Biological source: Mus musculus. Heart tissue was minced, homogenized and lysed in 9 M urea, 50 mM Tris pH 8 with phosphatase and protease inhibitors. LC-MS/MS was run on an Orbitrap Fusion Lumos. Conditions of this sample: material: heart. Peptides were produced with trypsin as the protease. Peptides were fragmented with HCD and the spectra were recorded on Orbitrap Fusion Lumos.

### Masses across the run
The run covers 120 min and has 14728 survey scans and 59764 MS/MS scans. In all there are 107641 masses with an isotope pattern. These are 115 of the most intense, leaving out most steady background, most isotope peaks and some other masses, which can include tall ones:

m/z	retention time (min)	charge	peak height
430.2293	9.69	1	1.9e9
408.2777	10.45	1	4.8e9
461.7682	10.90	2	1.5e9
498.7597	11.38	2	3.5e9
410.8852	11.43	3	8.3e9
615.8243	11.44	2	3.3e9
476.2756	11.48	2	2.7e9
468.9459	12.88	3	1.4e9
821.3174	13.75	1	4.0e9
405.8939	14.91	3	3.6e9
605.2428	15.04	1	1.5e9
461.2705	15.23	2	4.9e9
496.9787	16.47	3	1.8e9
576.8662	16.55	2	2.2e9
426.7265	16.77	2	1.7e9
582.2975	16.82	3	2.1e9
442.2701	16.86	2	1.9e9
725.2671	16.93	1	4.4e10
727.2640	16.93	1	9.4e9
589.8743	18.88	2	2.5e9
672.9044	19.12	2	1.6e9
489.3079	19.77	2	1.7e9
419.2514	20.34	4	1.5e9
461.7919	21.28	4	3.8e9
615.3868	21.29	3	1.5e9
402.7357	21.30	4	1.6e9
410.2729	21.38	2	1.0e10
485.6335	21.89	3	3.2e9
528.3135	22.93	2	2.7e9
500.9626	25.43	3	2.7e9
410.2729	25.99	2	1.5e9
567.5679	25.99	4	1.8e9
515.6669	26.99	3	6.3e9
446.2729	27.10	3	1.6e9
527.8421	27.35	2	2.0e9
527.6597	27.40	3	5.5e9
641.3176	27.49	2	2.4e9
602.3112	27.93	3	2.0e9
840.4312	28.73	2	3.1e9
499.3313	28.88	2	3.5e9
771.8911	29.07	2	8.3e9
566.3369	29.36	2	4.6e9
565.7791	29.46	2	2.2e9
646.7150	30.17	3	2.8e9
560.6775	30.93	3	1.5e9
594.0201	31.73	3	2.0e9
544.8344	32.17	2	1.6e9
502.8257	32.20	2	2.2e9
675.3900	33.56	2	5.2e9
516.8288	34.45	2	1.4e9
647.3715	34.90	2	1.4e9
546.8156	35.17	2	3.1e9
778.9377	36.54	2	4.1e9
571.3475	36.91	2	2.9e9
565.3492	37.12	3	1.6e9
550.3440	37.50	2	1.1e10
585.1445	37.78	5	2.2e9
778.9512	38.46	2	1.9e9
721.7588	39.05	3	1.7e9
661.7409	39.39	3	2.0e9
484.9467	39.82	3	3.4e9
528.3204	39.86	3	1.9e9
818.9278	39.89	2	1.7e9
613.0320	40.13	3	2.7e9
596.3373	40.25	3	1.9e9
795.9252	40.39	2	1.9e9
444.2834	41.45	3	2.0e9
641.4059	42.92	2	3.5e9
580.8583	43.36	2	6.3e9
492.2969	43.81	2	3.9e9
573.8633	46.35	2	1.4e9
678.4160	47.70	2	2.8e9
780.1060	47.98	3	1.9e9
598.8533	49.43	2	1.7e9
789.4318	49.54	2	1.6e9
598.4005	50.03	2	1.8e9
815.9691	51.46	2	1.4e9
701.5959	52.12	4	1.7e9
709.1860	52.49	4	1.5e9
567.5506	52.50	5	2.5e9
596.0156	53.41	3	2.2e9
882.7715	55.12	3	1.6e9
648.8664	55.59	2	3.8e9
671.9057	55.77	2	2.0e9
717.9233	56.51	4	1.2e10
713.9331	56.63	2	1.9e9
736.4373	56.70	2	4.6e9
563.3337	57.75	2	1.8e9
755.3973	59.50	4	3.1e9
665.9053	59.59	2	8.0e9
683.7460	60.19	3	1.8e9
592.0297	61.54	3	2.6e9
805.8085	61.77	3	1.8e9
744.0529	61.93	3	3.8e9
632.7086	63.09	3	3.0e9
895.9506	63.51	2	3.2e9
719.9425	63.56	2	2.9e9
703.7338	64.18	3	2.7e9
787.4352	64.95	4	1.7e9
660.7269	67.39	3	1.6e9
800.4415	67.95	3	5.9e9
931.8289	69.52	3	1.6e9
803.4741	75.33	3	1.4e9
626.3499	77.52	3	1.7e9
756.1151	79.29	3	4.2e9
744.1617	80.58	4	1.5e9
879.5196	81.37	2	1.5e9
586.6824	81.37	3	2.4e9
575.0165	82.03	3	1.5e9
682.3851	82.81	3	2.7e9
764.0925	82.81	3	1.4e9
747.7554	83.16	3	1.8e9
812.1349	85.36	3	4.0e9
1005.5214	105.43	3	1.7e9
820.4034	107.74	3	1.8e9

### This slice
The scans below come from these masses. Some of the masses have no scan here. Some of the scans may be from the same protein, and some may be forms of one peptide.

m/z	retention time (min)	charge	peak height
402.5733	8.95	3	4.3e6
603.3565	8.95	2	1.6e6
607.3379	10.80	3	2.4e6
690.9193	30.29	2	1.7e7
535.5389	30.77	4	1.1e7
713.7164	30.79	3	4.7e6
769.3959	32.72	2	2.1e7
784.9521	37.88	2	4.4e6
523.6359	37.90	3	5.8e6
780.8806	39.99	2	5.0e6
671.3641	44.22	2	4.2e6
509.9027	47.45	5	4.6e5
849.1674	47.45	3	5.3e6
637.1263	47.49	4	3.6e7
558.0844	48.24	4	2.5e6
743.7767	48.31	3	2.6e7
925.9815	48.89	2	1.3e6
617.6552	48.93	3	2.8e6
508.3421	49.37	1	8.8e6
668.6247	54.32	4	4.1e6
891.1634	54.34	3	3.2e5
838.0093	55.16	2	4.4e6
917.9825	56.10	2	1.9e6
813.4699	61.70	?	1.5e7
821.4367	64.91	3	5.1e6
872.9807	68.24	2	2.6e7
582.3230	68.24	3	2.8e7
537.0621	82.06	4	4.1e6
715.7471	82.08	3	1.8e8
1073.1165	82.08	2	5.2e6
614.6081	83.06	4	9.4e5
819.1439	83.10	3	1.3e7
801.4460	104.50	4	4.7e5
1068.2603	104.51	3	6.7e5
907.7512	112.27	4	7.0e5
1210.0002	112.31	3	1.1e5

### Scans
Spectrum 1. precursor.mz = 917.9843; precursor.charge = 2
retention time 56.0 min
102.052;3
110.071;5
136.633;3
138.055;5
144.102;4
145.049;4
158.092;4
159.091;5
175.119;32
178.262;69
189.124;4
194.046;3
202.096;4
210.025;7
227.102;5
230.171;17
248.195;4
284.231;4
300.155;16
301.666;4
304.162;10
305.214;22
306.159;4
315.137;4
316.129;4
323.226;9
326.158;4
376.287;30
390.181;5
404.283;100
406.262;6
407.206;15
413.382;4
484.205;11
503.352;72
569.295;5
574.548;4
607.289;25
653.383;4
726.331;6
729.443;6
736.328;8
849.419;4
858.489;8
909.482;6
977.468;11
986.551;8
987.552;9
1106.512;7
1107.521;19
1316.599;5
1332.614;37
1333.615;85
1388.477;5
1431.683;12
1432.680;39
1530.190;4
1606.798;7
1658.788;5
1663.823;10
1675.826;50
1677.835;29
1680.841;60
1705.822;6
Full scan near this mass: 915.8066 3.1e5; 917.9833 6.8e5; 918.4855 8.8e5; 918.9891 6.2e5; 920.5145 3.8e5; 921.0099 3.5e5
Identified fragments:
y1: 175.119
y2: 306.159
y3: 407.206
y5: 607.289
y6: 736.328
y7: 849.419
y8: 977.468
y9: 1106.512
y11: 1332.614
y12: 1431.683
b1: 404.283
b2: 503.352
b4: 729.443
b5: 858.489
b6: 986.551
y1-NH3: 158.092
y3-NH3: 390.181
a1: 376.287
prec-NH3^2: 909.482
PE internal: 227.102
PEEQ internal: 484.205
PEEQLE internal: 726.331
tag ion: 305.214
b6 M+1: 987.552
Candidates, best first:
1. (tmtpro)-VVPEEQLEAETMR, 0.99
Source protein: Enoyl-CoA hydratase domain-containing protein 3, mitochondrial (Echdc3, Q9D7J9)

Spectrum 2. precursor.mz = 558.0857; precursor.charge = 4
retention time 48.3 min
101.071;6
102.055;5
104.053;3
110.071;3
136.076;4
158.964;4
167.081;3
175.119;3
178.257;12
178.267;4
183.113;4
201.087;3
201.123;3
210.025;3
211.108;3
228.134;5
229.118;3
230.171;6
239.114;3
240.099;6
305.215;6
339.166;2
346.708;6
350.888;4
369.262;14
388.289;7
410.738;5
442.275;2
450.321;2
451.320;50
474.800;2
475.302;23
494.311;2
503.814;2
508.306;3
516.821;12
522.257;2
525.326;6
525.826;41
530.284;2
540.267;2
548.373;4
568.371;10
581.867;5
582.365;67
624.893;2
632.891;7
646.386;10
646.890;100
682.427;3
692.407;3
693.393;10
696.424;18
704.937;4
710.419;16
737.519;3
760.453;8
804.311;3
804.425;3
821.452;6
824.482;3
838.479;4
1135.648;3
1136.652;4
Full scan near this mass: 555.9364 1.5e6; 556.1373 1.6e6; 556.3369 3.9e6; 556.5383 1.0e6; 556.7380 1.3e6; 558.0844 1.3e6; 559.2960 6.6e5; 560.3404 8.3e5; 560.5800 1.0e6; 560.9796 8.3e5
Identified fragments:
y1: 451.320
y2: 582.365
y3: 710.419
y4: 838.479
b1: 737.519
b1^2: 369.262
b3^2: 475.302
b4^2: 525.826
b6^2: 646.890
b7^2: 696.424
b8^2: 760.453
b9^2: 824.482
y3-H2O: 692.407
y3-NH3: 693.393
y4-NH3: 821.452
b4-H2O^2: 516.821
EV-CO internal: 201.123
EV-H2O internal: 211.108
VQ internal: 228.134
EV internal: 229.118
immonium Q: 101.071
immonium E: 102.055
immonium M: 104.053
tag ion: 305.215
Candidates, best first:
1. (tmtpro)-K(tmtpro)PDTIEVQQMK(tmtpro), 0.99
Source protein: Moesin (Msn, P26041) (or a close relative)

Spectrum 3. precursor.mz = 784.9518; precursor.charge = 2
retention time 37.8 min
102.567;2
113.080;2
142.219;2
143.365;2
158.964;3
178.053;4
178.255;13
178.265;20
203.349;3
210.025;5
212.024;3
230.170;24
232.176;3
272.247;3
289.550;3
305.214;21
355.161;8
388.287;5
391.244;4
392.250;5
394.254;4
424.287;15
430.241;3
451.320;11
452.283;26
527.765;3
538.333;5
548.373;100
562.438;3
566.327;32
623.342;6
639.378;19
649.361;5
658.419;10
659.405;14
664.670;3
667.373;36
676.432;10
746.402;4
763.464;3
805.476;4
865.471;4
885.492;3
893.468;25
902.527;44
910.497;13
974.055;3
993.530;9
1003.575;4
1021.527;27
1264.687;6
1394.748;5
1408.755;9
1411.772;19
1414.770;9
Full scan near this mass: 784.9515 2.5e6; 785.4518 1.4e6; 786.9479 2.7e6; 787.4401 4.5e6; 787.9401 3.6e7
Identified fragments:
y1: 451.320
y2: 548.373
y3: 676.432
y4: 805.476
y5: 902.527
y6: 1003.575
b1: 452.283
b2: 566.327
b3: 667.373
b5: 893.468
b6: 1021.527
y3-H2O: 658.419
y3-NH3: 659.405
b3-H2O: 649.361
a1: 424.287
a2: 538.333
a3: 639.378
a5: 865.471
a6: 993.530
PQ(deam)Q internal: 355.161
tag ion: 305.214
Candidates, best first:
1. (tmtpro)-FNTPQ(deam)QPK(tmtpro), 0.99
Source protein: Obg-like ATPase 1 (Ola1, Q9CZ30)

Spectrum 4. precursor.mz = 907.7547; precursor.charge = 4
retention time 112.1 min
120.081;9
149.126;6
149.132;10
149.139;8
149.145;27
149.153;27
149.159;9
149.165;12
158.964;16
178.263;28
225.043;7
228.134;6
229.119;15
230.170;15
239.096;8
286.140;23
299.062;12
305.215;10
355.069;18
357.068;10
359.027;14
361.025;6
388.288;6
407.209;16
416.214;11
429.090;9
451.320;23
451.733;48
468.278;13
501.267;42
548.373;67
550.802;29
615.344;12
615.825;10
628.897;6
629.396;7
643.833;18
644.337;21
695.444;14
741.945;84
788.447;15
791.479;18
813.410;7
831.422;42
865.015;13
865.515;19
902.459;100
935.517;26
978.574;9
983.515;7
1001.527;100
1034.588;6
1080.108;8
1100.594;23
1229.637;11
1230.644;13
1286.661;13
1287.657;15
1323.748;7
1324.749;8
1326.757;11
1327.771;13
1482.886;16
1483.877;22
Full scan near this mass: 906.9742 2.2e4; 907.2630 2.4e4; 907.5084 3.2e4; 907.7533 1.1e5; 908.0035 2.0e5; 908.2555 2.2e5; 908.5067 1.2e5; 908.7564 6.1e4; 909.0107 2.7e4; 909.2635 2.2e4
Identified fragments:
y1: 451.320
y2: 548.373
y3: 695.444
y5^2: 628.897
y7: 1482.886
y7^2: 741.945
y8^2: 791.479
y9^2: 865.015
y12^2: 978.574
b1: 468.278
b2: 615.344
b4: 831.422
b5: 902.459
b6: 1001.527
b7: 1100.594
b8: 1229.637
b9: 1286.661
b4-H2O: 813.410
b6-H2O: 983.515
GGL internal: 228.134
VE internal: 229.119
VEG internal: 286.140
PEK(tmtpro)E internal: 788.447
PEK(tmtpro)EF internal: 935.517
immonium F: 120.081
tag ion: 305.215
y5^2 M+1: 629.396
y9^2 M+1: 865.515
b8 M+1: 1230.644
b9 M+1: 1287.657
Candidates, best first:
1. (tmtpro)-YFSEAVVEGLASDGGLFVPEK(tmtpro)EFPK(tmtpro), 0.99
Source protein: Threonine synthase-like 1 (Thnsl1, Q8BH55)

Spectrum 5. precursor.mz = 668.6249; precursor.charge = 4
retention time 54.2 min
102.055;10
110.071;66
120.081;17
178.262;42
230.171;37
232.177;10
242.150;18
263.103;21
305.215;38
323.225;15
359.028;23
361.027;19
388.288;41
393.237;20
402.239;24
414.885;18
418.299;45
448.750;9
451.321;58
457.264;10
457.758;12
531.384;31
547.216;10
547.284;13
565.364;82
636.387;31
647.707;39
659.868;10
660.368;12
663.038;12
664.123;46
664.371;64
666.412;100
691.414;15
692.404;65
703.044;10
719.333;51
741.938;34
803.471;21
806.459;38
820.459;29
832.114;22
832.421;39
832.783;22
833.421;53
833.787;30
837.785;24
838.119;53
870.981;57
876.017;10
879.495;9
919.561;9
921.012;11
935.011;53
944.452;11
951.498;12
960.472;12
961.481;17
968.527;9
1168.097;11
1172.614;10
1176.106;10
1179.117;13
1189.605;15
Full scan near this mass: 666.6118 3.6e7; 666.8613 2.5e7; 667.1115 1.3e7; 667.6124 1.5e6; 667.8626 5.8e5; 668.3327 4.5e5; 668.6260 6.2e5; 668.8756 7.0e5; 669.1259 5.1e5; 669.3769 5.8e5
Identified fragments:
y1: 451.321
y2: 565.364
y3: 666.412
y4: 803.471
y4^2: 402.239
y7: 1189.605
b1: 418.299
b2: 531.384
b3: 691.414
b4: 820.459
b5: 951.498
b6^2: 692.404
b7^2: 741.938
b8^2: 806.459
b9^2: 870.981
b10^2: 935.011
b12^3: 703.044
y4-H2O^2: 393.237
y5-H2O^2: 457.264
y5-NH3^2: 457.758
prec-H2O^4: 664.123
prec-NH3^4: 664.371
immonium E: 102.055
immonium H: 110.071
tag ion: 305.215
Candidates, best first:
1. (tmtpro)-LIC(cam)EMK(tmtpro)VEEQHTNK(tmtpro), 0.99
Source protein: Acyl-coenzyme A thioesterase 13 (Acot13, Q9CQR4)

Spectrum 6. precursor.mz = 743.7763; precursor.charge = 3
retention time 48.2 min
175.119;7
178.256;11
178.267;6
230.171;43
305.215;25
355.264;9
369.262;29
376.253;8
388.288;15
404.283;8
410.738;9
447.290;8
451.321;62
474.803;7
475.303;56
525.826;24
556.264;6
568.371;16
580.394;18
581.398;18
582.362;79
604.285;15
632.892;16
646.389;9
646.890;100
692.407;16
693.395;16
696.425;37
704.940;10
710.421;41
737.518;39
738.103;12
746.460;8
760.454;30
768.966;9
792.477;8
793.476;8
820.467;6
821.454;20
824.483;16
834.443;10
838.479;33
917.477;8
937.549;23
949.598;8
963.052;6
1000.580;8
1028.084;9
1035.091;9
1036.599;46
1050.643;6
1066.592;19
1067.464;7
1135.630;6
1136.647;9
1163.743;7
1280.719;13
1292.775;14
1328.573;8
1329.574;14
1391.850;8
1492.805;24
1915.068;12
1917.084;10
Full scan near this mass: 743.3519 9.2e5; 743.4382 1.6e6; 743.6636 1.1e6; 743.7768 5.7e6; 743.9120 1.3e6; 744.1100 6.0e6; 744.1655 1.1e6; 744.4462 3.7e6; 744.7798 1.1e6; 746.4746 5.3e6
Same neutral mass as scan 2, in a different charge state and at about the same time. Recurring here: that scan's b6^2, b7^2, b8^2, b9^2, y1, y2, y3 and y4.
Identified fragments:
y1: 451.321
y2: 582.362
y3: 710.421
y4: 838.479
y5: 937.549
y6: 1066.592
y8: 1280.719
y10: 1492.805
b1: 737.518
b1^2: 369.262
b3: 949.598
b3^2: 475.303
b4: 1050.643
b4^2: 525.826
b6: 1292.775
b6^2: 646.890
b7: 1391.850
b7^2: 696.425
b8^2: 760.454
b9^2: 824.483
y3-H2O: 692.407
y3-NH3: 693.395
y4-H2O: 820.467
y4-NH3: 821.454
prec-NH3^3: 738.103
PDTIE internal: 556.264
tag ion: 305.215
Candidates, best first:
1. (tmtpro)-K(tmtpro)PDTIEVQQMK(tmtpro), 0.99
Source protein: Moesin (Msn, P26041) (or a close relative)

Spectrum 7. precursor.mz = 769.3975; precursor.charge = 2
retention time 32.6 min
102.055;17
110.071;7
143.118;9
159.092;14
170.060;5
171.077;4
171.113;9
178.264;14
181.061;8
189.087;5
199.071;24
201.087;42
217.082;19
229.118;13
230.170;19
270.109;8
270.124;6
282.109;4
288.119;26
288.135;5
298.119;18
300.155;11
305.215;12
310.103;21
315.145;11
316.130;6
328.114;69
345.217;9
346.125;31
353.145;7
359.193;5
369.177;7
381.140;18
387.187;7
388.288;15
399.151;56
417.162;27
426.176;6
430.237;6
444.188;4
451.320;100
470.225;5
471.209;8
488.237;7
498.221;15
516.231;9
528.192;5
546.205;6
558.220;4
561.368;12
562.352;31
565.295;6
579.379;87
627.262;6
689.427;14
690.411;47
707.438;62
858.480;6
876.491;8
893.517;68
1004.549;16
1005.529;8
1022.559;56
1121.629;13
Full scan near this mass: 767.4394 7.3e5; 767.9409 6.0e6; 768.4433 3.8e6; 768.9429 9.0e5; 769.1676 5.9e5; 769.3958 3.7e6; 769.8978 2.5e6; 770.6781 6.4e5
Identified fragments:
y1: 451.320
y2: 579.379
y3: 707.438
y4: 893.517
y5: 1022.559
y6: 1121.629
b2: 217.082
b3: 346.125
b4: 417.162
b5: 516.231
y2-H2O: 561.368
y2-NH3: 562.352
y3-H2O: 689.427
y3-NH3: 690.411
y4-NH3: 876.491
y5-H2O: 1004.549
y5-NH3: 1005.529
b2-H2O: 199.071
b3-H2O: 328.114
b4-H2O: 399.151
b5-H2O: 498.221
b6-H2O: 627.262
a1: 102.055
a2: 189.087
a5: 488.237
AV-CO internal: 143.118
AV internal: 171.113
EA internal: 201.087
VE internal: 229.118
SEA-H2O internal: 270.109
SEA internal: 288.119
EW-CO internal: 288.135
EW-H2O internal: 298.119
EAV internal: 300.155
WQ internal: 315.145
EW internal: 316.130
SEAV internal: 387.187
EWQ-H2O internal: 426.176
EWQ internal: 444.188
immonium W: 159.092
tag ion: 305.215
Candidates, best first:
1. ESEAVEWQQK(tmtpro), 0.99
Source protein: Moesin (Msn, P26041)

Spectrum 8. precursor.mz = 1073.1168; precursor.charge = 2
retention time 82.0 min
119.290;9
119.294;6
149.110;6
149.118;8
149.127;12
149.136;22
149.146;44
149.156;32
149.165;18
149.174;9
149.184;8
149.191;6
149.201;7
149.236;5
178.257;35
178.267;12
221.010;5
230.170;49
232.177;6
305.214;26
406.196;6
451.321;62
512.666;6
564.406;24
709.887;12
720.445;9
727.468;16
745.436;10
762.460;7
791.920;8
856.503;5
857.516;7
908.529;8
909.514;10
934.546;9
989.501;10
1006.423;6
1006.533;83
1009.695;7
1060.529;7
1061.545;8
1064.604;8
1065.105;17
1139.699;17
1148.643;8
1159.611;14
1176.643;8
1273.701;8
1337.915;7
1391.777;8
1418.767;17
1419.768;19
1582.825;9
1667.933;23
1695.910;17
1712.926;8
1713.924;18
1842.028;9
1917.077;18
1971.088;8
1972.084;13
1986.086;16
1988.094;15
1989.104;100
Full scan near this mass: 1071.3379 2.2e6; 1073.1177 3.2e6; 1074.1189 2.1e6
Identified fragments:
y1: 451.321
y2: 564.406
y3: 727.468
y4: 856.503
y7: 1139.699
b4: 762.460
b6: 1006.533
b8: 1176.643
b10: 1418.767
b10^2: 709.887
b4-NH3: 745.436
b6-NH3: 989.501
b8-NH3: 1159.611
a8: 1148.643
prec-NH3^2: 1064.604
LEY internal: 406.196
tag ion: 305.214
prec-NH3^2 M+1: 1065.105
b10 M+1: 1419.768
Candidates, best first:
1. (tmtpro)-GMLREDAVLEYLK(tmtpro), 0.99
Source protein: Moesin (Msn, P26041)

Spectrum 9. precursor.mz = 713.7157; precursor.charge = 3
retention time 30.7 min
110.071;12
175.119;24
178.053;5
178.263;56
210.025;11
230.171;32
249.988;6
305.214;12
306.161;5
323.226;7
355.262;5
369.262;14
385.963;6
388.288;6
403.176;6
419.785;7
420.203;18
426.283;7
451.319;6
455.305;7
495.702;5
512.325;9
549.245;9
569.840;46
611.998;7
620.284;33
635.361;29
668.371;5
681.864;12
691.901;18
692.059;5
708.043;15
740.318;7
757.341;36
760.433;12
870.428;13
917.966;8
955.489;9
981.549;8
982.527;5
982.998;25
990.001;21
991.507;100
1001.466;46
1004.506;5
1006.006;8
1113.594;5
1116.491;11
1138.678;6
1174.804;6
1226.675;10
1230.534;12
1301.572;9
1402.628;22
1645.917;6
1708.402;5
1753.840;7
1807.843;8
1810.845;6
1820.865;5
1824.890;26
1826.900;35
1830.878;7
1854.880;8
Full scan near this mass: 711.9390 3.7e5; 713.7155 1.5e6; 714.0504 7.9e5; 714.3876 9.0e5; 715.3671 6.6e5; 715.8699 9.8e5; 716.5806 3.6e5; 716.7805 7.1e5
Identified fragments:
y1: 175.119
y2: 306.161
y3: 420.203
y4: 549.245
y5: 620.284
y6: 757.341
y7: 870.428
y8: 1001.466
y9: 1116.491
y10: 1230.534
y11: 1301.572
y12: 1402.628
b1^2: 369.262
b2^2: 419.785
b3^2: 455.305
b4^2: 512.325
b5: 1138.678
b5^2: 569.840
b6^2: 635.361
b7^2: 691.901
b8^2: 760.433
y3-NH3: 403.176
y6-NH3: 740.318
prec-NH3^3: 708.043
immonium H: 110.071
tag ion: 305.214
Candidates, best first:
1. (tmtpro)-K(tmtpro)TANDMIHAENMR, 0.99
Source protein: Moesin (Msn, P26041)

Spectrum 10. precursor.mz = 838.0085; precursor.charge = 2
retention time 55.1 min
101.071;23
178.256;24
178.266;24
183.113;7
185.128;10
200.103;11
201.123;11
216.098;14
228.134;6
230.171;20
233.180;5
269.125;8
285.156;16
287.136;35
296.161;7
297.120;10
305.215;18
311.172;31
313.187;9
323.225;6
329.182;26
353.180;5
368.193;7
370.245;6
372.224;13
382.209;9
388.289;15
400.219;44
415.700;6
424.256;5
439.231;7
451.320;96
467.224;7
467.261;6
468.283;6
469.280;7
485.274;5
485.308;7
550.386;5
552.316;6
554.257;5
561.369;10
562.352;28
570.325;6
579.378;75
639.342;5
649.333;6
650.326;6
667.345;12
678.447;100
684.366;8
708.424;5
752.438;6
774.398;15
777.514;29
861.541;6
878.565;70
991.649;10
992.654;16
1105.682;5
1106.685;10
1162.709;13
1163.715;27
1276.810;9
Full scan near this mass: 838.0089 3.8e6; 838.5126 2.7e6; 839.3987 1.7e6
Identified fragments:
y1: 451.320
y2: 579.378
y3: 678.447
y4: 777.514
y5: 878.565
y6: 991.649
y7: 1105.682
y8: 1162.709
b2: 201.123
b3: 329.182
b4: 400.219
b6: 570.325
b7: 684.366
y2-H2O: 561.369
y2-NH3: 562.352
y5-NH3: 861.541
b2-H2O: 183.113
b3-H2O: 311.172
b4-H2O: 382.209
b6-H2O: 552.316
b7-NH3: 667.345
a4: 372.224
AL internal: 185.128
QA internal: 200.103
SQ internal: 216.098
NI internal: 228.134
SQA-H2O internal: 269.125
LGN internal: 285.156
SQA internal: 287.136
QAL internal: 313.187
immonium Q: 101.071
tag ion: 305.215
Candidates, best first:
1. LSQALGNITVVQK(tmtpro), 0.99
Source protein: ATP-dependent (S)-NAD(P)H-hydrate dehydratase (Naxd, Q9CZ42)

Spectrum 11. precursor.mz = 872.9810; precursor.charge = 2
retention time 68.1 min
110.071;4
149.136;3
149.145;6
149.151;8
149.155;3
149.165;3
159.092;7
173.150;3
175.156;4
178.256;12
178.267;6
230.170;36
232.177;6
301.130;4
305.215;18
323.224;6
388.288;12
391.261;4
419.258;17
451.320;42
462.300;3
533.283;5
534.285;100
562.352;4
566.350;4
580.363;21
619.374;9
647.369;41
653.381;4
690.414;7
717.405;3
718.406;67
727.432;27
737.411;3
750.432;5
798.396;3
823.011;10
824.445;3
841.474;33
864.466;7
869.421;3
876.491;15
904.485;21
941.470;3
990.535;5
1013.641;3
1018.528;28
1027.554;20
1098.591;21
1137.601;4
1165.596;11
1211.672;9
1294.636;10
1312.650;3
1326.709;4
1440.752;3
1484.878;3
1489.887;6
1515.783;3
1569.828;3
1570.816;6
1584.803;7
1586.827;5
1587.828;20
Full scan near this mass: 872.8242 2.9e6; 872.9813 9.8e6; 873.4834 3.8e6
Identified fragments:
y1: 451.320
y2: 580.363
y3: 727.432
y4: 841.474
y5: 1027.554
y6: 1098.591
y7: 1211.672
y8: 1326.709
b1: 419.258
b2: 534.285
b3: 647.369
b4: 718.406
b5: 904.485
b6: 1018.528
b7: 1165.596
b8: 1294.636
y2-H2O: 562.352
y4-NH3: 824.445
a1: 391.261
a3: 619.374
a4: 690.414
a5: 876.491
a6: 990.535
a7: 1137.601
prec-NH3^2: 864.466
WN internal: 301.130
immonium W: 159.092
tag ion: 305.215
Candidates, best first:
1. (tmtpro)-NDIAWNFEK(tmtpro), 0.99
Source protein: Glutathione peroxidase 1 (Gpx1, P11352)

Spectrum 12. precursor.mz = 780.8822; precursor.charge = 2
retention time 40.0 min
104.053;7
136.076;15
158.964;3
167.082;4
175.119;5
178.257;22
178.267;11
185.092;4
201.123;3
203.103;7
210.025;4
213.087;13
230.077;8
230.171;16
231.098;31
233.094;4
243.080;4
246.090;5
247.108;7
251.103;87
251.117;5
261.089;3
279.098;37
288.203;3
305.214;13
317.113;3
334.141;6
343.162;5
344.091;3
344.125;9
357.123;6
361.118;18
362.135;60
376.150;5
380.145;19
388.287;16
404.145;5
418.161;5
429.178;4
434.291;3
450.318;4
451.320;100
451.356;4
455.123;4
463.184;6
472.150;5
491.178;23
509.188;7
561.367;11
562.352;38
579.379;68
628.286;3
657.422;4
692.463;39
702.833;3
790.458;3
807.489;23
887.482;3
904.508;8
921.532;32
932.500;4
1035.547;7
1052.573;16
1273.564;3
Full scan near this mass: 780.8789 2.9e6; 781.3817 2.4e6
Identified fragments:
y1: 451.320
y2: 579.379
y3: 692.463
y4: 807.489
y5: 921.532
y6: 1052.573
b2: 279.098
b3: 380.145
b4: 509.188
y1-NH3: 434.291
y2-H2O: 561.367
y2-NH3: 562.352
y4-NH3: 790.458
y5-NH3: 904.508
y6-NH3: 1035.547
b2-H2O: 261.089
b3-H2O: 362.135
b4-H2O: 491.178
a2: 251.103
TE-CO internal: 203.103
TE-H2O internal: 213.087
ND internal: 230.077
TE internal: 231.098
MN internal: 246.090
NDL internal: 343.162
MND internal: 361.118
immonium M: 104.053
immonium Y: 136.076
tag ion: 305.214
Candidates, best first:
1. DYTEMNDLQK(tmtpro), 0.99
Source protein: Glutathione peroxidase 1 (Gpx1, P11352)

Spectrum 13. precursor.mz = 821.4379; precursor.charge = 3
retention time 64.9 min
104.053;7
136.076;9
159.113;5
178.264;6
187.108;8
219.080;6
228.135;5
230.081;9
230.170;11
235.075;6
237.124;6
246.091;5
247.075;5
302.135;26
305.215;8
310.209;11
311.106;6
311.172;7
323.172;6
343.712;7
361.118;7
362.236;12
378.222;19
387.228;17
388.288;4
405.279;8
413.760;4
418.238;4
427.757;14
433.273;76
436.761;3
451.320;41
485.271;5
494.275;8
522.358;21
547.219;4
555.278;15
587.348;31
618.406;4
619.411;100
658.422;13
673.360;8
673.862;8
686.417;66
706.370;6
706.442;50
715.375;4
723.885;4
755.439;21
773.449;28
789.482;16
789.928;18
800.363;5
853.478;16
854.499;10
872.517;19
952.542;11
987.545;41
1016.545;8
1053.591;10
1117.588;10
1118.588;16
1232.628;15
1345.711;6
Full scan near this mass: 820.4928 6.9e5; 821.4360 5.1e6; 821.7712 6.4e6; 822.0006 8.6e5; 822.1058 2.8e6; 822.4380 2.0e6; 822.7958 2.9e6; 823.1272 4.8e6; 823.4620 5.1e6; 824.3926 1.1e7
Identified fragments:
y1: 451.320
y2: 522.358
y3: 619.411
y3^2: 310.209
y4: 706.442
y5: 853.478
y6: 1016.545
y7: 1117.588
b1: 362.236
b2: 433.273
b4: 587.348
b5: 686.417
b6: 773.449
b7: 872.517
b8: 987.545
b9: 1118.588
b10: 1232.628
b11: 1345.711
y5-CH4SO: 789.482
y5-H2O^2: 418.238
y6-CH4SO: 952.542
y7-CH4SO: 1053.591
b6-H2O: 755.439
b7-H2O: 854.499
a2: 405.279
a5: 658.422
VS-CO internal: 159.113
VS internal: 187.108
DM-CO internal: 219.080
NI internal: 228.135
M(ox)S internal: 235.075
MN internal: 246.091
DM internal: 247.075
SVD internal: 302.135
YM(ox) internal: 311.106
DMN internal: 361.118
PGVSVD internal: 555.278
immonium M: 104.053
immonium Y: 136.076
tag ion: 305.215
Candidates, best first:
1. (tmtpro)-GAPGVSVDMNITYM(ox)SPAK(tmtpro), 0.99
Source protein: Acyl-coenzyme A thioesterase 13 (Acot13, Q9CQR4)

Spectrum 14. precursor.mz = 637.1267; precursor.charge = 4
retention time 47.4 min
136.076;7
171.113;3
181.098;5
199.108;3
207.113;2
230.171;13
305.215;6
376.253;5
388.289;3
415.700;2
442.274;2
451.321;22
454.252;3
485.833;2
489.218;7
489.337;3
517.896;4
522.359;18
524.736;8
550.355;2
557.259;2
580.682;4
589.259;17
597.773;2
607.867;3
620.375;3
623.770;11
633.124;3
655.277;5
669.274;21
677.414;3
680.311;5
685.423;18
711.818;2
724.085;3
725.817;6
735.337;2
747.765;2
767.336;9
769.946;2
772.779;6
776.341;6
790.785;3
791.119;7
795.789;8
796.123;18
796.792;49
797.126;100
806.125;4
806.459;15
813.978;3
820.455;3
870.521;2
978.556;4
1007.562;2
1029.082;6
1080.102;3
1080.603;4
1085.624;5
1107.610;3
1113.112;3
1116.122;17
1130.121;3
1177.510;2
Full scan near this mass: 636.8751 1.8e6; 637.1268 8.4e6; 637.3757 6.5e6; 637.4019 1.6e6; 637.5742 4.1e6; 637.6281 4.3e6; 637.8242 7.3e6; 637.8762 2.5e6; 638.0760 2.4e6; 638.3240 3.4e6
Identified fragments:
y1: 451.321
y3^2: 485.833
y4^2: 550.355
y5^2: 607.867
y9^2: 813.978
y10^2: 870.521
y10^3: 580.682
y12^2: 978.556
y13^2: 1029.082
y14^2: 1085.624
y14^3: 724.085
b1: 376.253
b2: 489.337
b4: 677.414
b5: 806.459
y8-NH3^2: 769.946
tag ion: 305.215
Candidates, best first:
1. (tmtpro)-ALTSELANARDESK(tmtpro)K(tmtpro), 0.99
Source protein: Moesin (Msn, P26041)

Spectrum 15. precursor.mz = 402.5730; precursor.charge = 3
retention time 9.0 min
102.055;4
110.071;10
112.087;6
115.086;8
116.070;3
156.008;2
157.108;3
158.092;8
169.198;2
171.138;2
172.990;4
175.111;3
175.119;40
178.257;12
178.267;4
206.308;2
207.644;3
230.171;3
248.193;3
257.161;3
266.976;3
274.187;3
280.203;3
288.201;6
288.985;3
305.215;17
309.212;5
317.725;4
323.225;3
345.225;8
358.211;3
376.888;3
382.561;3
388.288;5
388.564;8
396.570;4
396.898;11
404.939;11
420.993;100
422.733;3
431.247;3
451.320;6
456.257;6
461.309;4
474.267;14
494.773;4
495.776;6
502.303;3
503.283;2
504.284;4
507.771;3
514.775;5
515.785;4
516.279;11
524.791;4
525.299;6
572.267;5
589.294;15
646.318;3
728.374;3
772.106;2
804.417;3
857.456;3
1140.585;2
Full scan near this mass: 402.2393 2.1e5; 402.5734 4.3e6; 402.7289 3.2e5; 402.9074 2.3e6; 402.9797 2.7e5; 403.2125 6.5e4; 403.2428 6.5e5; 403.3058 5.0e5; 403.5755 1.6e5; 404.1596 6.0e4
Identified fragments:
y1: 175.119
y2: 274.187
y3: 345.225
y4: 474.267
y5: 589.294
b2^2: 309.212
b4^2: 431.247
y1-H2O: 157.108
y1-NH3: 158.092
y2-NH3: 257.161
y4-H2O: 456.257
y5-NH3: 572.267
y6-NH3: 728.374
b3-NH3^2: 358.211
b4-NH3^2: 422.733
prec-H2O^3: 396.570
prec-NH3^3: 396.898
immonium E: 102.055
immonium R-NH3: 112.087
tag ion: 305.215
Candidates, best first:
1. (tmtpro)-RRDEAVR, 0.99
Source protein: Ubiquinol-cytochrome-c reductase complex assembly factor 3 (Uqcc3, Q8K2T4)

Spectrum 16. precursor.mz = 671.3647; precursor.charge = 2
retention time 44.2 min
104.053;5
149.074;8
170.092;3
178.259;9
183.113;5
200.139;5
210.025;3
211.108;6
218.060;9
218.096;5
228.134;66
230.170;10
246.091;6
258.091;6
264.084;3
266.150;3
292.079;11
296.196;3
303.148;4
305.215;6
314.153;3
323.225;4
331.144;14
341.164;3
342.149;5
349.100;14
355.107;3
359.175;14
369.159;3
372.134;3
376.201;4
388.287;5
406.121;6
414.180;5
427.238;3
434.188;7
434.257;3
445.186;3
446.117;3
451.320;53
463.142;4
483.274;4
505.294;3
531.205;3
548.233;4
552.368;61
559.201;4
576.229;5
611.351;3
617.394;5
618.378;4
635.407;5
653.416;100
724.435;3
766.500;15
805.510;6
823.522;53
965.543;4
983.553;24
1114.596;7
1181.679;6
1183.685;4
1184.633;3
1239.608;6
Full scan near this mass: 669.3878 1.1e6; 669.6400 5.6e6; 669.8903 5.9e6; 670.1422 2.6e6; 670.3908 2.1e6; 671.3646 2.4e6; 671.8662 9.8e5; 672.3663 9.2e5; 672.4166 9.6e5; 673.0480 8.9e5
Identified fragments:
y1: 451.320
y2: 552.368
y3: 653.416
y4: 766.500
y5: 823.522
y6: 983.553
y7: 1114.596
b2: 228.134
b3: 359.175
b5: 576.229
y3-H2O: 635.407
y5-H2O: 805.510
y6-H2O: 965.543
y6-H2O^2: 483.274
b2-NH3: 211.108
b3-H2O: 341.164
b3-NH3: 342.149
b5-NH3: 559.201
a2: 200.139
a5: 548.233
C(cam)G internal: 218.060
NM-CO internal: 218.096
NM internal: 246.091
MC(cam)-CO internal: 264.084
MC(cam) internal: 292.079
C(cam)GL internal: 331.144
MC(cam)G internal: 349.100
NMC(cam) internal: 406.121
NMC(cam)G internal: 463.142
immonium M: 104.053
tag ion: 305.215
Candidates, best first:
1. INMC(cam)GLTTK(tmtpro), 0.99
Source protein: Aspartate aminotransferase, cytoplasmic (Got1, P05201)

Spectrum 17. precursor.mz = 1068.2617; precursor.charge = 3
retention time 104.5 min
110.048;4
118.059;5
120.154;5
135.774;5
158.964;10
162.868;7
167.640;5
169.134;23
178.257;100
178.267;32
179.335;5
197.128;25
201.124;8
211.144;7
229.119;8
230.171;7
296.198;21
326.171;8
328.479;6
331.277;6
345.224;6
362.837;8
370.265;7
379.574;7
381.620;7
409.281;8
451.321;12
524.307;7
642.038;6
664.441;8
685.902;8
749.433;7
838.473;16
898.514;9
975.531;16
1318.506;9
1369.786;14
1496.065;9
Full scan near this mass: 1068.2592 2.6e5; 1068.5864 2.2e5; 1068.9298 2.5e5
Identified fragments:
y1: 451.321
y4: 838.473
y5: 975.531
y9: 1369.786
y10^2: 749.433
y13^2: 898.514
b2: 229.119
b3: 326.171
b5: 524.307
a2: 201.124
PVV internal: 296.198
IPVV internal: 409.281
Candidates, best first:
1. DIPVVIDADGLWLVAQQPALIHSYHK(tmtpro), 0.90
Source protein: ATP-dependent (S)-NAD(P)H-hydrate dehydratase (Naxd, Q9CZ42)

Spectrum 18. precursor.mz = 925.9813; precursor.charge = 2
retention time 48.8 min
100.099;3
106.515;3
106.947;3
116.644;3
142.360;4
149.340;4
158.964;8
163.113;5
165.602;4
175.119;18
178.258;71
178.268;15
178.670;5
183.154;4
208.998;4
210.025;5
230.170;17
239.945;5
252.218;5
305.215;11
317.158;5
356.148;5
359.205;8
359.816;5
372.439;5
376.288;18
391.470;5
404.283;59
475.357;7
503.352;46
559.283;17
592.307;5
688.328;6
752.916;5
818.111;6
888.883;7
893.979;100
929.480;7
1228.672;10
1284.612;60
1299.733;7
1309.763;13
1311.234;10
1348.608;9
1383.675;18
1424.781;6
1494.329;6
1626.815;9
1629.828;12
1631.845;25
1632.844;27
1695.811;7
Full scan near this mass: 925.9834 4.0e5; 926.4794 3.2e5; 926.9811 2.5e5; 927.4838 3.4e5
Compared with scan 1, this peptide measures about 15.99 Da heavier. Recurring here: that scan's b1, b2 and y1. Shifted by that mass: scan 1's y11 to 1348.608.
Identified fragments:
y1: 175.119
y11: 1348.608
b1: 404.283
b2: 503.352
b8: 1228.672
y3-CH4SO: 359.205
y5-CH4SO: 559.283
y6-CH4SO: 688.328
y11-CH4SO: 1284.612
y12-CH4SO: 1383.675
a1: 376.288
a2: 475.357
prec-CH4SO^2: 893.979
PEE internal: 356.148
tag ion: 305.215
Candidates, best first:
1. (tmtpro)-VVPEEQLEAETM(ox)R, 0.90
Source protein: Enoyl-CoA hydratase domain-containing protein 3, mitochondrial (Echdc3, Q9D7J9)

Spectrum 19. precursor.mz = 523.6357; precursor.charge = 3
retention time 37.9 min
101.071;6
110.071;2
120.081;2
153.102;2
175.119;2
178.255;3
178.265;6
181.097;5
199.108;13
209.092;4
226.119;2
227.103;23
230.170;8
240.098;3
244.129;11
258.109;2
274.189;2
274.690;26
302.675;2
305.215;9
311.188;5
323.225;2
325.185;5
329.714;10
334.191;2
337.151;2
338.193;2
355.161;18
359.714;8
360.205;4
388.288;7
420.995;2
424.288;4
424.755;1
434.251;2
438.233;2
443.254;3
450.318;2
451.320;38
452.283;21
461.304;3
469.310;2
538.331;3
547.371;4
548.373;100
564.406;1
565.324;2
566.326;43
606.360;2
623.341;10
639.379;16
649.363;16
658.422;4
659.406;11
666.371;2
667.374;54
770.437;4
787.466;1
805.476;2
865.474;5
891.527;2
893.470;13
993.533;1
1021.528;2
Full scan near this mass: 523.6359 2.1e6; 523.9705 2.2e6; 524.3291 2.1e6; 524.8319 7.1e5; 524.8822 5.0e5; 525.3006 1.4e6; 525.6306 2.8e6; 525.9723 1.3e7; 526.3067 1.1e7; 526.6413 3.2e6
Same neutral mass as scan 3, at another charge and at about the same time. Shared peaks include that scan's b1, b2, b3, b5, b6, y1, y2 and y4.
Identified fragments:
y1: 451.320
y2: 548.373
y2^2: 274.690
y4: 805.476
b1: 452.283
b2: 566.326
b3: 667.374
b5: 893.470
b6: 1021.528
y3-H2O: 658.422
y3-NH3: 659.406
y4-H2O: 787.466
y5-NH3^2: 443.254
b3-H2O: 649.363
a1: 424.288
a2: 538.331
a3: 639.379
a5: 865.474
a6: 993.533
TP-H2O internal: 181.097
TP internal: 199.108
QP internal: 226.119
PQ(deam) internal: 227.103
Q(deam)Q internal: 258.109
PQ(deam)Q internal: 355.161
immonium Q: 101.071
immonium F: 120.081
tag ion: 305.215
Candidates, best first:
1. (tmtpro)-FNTPQ(deam)QPK(tmtpro), 0.99
Source protein: Obg-like ATPase 1 (Ola1, Q9CZ30)

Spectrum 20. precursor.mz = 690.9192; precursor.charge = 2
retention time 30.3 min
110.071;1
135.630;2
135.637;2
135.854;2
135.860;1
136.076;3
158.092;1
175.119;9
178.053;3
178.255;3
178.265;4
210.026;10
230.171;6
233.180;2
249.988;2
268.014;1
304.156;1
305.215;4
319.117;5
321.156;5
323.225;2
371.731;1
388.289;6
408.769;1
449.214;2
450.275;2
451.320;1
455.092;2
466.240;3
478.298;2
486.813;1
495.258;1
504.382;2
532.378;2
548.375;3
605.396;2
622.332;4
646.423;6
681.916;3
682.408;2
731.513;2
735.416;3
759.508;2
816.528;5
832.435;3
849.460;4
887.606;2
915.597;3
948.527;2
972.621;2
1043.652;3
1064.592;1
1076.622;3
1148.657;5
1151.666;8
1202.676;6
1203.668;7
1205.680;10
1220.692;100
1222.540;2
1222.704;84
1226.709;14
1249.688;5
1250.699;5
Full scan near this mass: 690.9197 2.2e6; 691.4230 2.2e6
Identified fragments:
y1: 175.119
y4: 466.240
y6: 622.332
y7: 735.416
y8: 849.460
y9: 948.527
b2: 532.378
b3: 646.423
b4: 759.508
b5: 816.528
b5^2: 408.769
b6: 915.597
b7: 972.621
b7^2: 486.813
b8: 1043.652
y1-NH3: 158.092
y2-NH3: 321.156
y4-NH3: 449.214
y8-NH3: 832.435
b7-NH3^2: 478.298
a2: 504.382
a4: 731.513
a6: 887.606
prec-H2O^2: 681.916
prec-NH3^2: 682.408
immonium Y: 136.076
tag ion: 305.215
Candidates, best first:
1. K(tmtpro)VNLGVGAYR, 0.70
2. (tmtpro)-KVNLGVGAYR, 0.30
The site of the modification is ambiguous.
Source protein: Aspartate aminotransferase, cytoplasmic (Got1, P05201)

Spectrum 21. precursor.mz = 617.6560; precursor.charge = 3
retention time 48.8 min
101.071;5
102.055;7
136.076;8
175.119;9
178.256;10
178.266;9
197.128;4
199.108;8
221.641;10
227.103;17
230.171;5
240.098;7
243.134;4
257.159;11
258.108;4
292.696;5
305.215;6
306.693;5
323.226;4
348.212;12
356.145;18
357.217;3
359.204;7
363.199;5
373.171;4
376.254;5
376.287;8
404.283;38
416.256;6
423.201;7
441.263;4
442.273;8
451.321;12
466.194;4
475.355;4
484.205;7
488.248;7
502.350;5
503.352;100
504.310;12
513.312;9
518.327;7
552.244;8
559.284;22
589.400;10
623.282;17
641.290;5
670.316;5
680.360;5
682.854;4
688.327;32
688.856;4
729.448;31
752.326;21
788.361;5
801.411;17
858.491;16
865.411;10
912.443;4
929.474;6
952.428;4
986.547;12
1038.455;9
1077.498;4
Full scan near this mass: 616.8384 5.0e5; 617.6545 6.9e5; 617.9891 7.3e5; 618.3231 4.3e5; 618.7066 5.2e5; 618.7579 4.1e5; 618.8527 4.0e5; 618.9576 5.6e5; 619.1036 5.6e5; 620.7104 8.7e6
The same neutral mass as scan 18, at another charge and at about the same time. The peaks in common include scan 18's b1, b2 and y1.
Identified fragments:
y1: 175.119
y3: 423.201
y4: 552.244
y5: 623.282
y6: 752.326
y7: 865.411
b1: 404.283
b2: 503.352
b4: 729.448
b5: 858.491
b6: 986.547
y3-CH4SO: 359.204
y4-CH4SO: 488.248
y5-CH4SO: 559.284
y6-CH4SO: 688.327
y7-CH4SO: 801.411
y8-CH4SO: 929.474
a1: 376.287
a2: 475.355
VP internal: 197.128
PE-CO internal: 199.108
PE internal: 227.103
EQ-H2O internal: 240.098
LE internal: 243.134
EQ internal: 258.108
PEE internal: 356.145
PEEQ internal: 484.205
immonium Q: 101.071
immonium E: 102.055
tag ion: 305.215
Candidates, best first:
1. (tmtpro)-VVPEEQLEAETM(ox)R, 0.99
Source protein: Enoyl-CoA hydratase domain-containing protein 3, mitochondrial (Echdc3, Q9D7J9)

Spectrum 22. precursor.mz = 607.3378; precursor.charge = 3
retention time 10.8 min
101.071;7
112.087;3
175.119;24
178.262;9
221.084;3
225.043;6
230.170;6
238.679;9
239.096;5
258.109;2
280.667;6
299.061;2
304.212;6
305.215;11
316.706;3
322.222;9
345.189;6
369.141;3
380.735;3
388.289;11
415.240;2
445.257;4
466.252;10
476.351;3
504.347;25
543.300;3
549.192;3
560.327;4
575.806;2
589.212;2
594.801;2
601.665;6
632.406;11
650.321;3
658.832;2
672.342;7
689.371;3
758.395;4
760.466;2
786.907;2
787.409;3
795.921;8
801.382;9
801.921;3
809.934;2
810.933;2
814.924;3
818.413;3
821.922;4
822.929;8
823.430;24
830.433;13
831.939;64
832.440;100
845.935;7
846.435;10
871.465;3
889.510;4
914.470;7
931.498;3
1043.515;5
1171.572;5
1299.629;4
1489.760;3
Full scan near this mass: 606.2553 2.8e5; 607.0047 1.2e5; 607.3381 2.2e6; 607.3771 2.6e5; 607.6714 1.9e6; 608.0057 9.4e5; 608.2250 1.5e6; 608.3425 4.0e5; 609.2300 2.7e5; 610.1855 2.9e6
Identified fragments:
y1: 175.119
y4: 560.327
y4^2: 280.667
y5: 689.371
y5^2: 345.189
y6: 818.413
y7: 931.498
y7^2: 466.252
y9^2: 594.801
y10^2: 658.832
b2: 504.347
b3: 632.406
b3^2: 316.706
b4: 760.466
b4^2: 380.735
b5: 889.510
b5^2: 445.257
y3-NH3: 415.240
y4-NH3: 543.300
y5-NH3: 672.342
y6-NH3: 801.382
y7-NH3: 914.470
y8-NH3: 1043.515
y9-NH3: 1171.572
y10-NH3: 1299.629
y10-NH3^2: 650.321
a2: 476.351
prec-NH3^3: 601.665
immonium Q: 101.071
immonium R-NH3: 112.087
tag ion: 305.215
Candidates, best first:
1. K(tmtpro)AQQELEEQTRR, 0.65
2. (tmtpro)-KAQQELEEQTRR, 0.35
The site of the modification is ambiguous.
Source protein: Moesin (Msn, P26041)

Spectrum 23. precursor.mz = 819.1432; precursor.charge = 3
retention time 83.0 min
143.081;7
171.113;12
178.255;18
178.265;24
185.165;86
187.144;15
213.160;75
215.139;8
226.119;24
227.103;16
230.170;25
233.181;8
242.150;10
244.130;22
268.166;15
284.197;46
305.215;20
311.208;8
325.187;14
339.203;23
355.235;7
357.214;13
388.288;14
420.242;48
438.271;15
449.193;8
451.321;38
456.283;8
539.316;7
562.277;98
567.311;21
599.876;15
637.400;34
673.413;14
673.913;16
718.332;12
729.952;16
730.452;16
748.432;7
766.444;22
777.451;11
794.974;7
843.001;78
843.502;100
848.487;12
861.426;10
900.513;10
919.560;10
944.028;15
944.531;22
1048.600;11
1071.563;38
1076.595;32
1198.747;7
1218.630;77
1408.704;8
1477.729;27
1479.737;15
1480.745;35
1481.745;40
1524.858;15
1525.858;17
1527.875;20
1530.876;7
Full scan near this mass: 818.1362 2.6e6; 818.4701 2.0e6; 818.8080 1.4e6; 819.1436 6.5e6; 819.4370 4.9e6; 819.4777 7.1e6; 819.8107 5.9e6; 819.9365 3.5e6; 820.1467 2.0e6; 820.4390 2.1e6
Identified fragments:
y1: 451.321
y2: 637.400
y3: 766.444
y4: 1198.747
y4^2: 599.876
y5^2: 673.413
y6^2: 729.952
y8^2: 843.001
y9^2: 900.513
y10^2: 944.028
b2: 213.160
b3: 284.197
b4: 355.235
b5: 456.283
y3-H2O: 748.432
b5-H2O: 438.271
a2: 185.165
AAT-H2O internal: 226.119
VAA internal: 242.150
AAT internal: 244.130
AATL internal: 357.214
PELFK(tmtpro) internal: 919.560
PELFK(tmtpro)E internal: 1048.600
tag ion: 305.215
y5^2 M+1: 673.913
y6^2 M+1: 730.452
y8^2 M+1: 843.502
y10^2 M+1: 944.531
Candidates, best first:
1. IVAATLSDPELFK(tmtpro)EWK(tmtpro), 0.99
Source protein: Aspartate aminotransferase, cytoplasmic (Got1, P05201)

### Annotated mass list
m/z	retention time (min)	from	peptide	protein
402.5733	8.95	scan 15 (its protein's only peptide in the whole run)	(tmtpro)-RRDEAVR	Uqcc3 (rests on one peptide)
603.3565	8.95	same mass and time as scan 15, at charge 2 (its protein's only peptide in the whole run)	(tmtpro)-RRDEAVR	Uqcc3 (rests on one peptide)
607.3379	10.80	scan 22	K(tmtpro)AQQELEEQTRR (site uncertain)	Msn
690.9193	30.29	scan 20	K(tmtpro)VNLGVGAYR (site uncertain)	Got1
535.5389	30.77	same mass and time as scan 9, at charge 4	(tmtpro)-K(tmtpro)TANDMIHAENMR	Msn
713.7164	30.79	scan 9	(tmtpro)-K(tmtpro)TANDMIHAENMR	Msn
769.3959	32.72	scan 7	ESEAVEWQQK(tmtpro)	Msn
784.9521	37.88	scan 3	(tmtpro)-FNTPQ(deam)QPK(tmtpro)	Ola1
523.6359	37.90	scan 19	(tmtpro)-FNTPQ(deam)QPK(tmtpro)	Ola1
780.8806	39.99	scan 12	DYTEMNDLQK(tmtpro)	Gpx1
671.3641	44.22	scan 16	INMC(cam)GLTTK(tmtpro)	Got1
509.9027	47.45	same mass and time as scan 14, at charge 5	(tmtpro)-ALTSELANARDESK(tmtpro)K(tmtpro)	Msn
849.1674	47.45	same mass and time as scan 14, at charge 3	(tmtpro)-ALTSELANARDESK(tmtpro)K(tmtpro)	Msn
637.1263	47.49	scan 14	(tmtpro)-ALTSELANARDESK(tmtpro)K(tmtpro)	Msn
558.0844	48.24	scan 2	(tmtpro)-K(tmtpro)PDTIEVQQMK(tmtpro)	Msn (or a close relative)
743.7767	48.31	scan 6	(tmtpro)-K(tmtpro)PDTIEVQQMK(tmtpro)	Msn (or a close relative)
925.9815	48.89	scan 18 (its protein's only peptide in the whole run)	(tmtpro)-VVPEEQLEAETM(ox)R	Echdc3 (rests on one peptide)
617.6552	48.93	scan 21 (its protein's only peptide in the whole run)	(tmtpro)-VVPEEQLEAETM(ox)R	Echdc3 (rests on one peptide)
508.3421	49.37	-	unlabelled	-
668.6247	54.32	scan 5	(tmtpro)-LIC(cam)EMK(tmtpro)VEEQHTNK(tmtpro)	Acot13
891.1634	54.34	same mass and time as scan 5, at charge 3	(tmtpro)-LIC(cam)EMK(tmtpro)VEEQHTNK(tmtpro)	Acot13
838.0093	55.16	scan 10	LSQALGNITVVQK(tmtpro)	Naxd
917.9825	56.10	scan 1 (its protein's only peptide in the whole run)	(tmtpro)-VVPEEQLEAETMR	Echdc3 (rests on one peptide)
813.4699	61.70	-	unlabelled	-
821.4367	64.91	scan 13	(tmtpro)-GAPGVSVDMNITYM(ox)SPAK(tmtpro)	Acot13
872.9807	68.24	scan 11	(tmtpro)-NDIAWNFEK(tmtpro)	Gpx1
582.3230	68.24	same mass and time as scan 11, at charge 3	(tmtpro)-NDIAWNFEK(tmtpro)	Gpx1
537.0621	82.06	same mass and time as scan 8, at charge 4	(tmtpro)-GMLREDAVLEYLK(tmtpro)	Msn
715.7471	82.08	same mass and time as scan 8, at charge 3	(tmtpro)-GMLREDAVLEYLK(tmtpro)	Msn
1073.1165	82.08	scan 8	(tmtpro)-GMLREDAVLEYLK(tmtpro)	Msn
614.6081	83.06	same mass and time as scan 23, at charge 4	IVAATLSDPELFK(tmtpro)EWK(tmtpro)	Got1
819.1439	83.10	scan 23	IVAATLSDPELFK(tmtpro)EWK(tmtpro)	Got1
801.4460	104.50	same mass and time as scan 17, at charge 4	DIPVVIDADGLWLVAQQPALIHSYHK(tmtpro)	Naxd
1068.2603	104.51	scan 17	DIPVVIDADGLWLVAQQPALIHSYHK(tmtpro)	Naxd
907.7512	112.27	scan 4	(tmtpro)-YFSEAVVEGLASDGGLFVPEK(tmtpro)EFPK(tmtpro)	Thnsl1
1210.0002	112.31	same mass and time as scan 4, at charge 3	(tmtpro)-YFSEAVVEGLASDGGLFVPEK(tmtpro)EFPK(tmtpro)	Thnsl1

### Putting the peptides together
- Scans 2, 6, 7, 8, 9, 14 and 22: 6 peptides of Moesin (Msn, P26041). These scans cover residues 181-193, 296-306, 360-371, 439-448 and 524-550 of its 577 residues. 1 of the peptides could also come from a close relative.
- Scans 5 and 13: 2 peptides of Acyl-coenzyme A thioesterase 13 (Acot13, Q9CQR4). These scans cover residues 38-51 and 78-95 of its 140 residues.
- Scans 10 and 17: 2 peptides of ATP-dependent (S)-NAD(P)H-hydrate dehydratase (Naxd, Q9CZ42). These scans cover residues 171-196 and 230-242 of its 343 residues.
- Scans 11 and 12: 2 peptides of Glutathione peroxidase 1 (Gpx1, P11352). These scans cover residues 53-62 and 156-164 of its 201 residues.
- Scans 16, 20 and 23: 3 peptides of Aspartate aminotransferase, cytoplasmic (Got1, P05201). These scans cover residues 33-42, 306-321 and 388-396 of its 413 residues.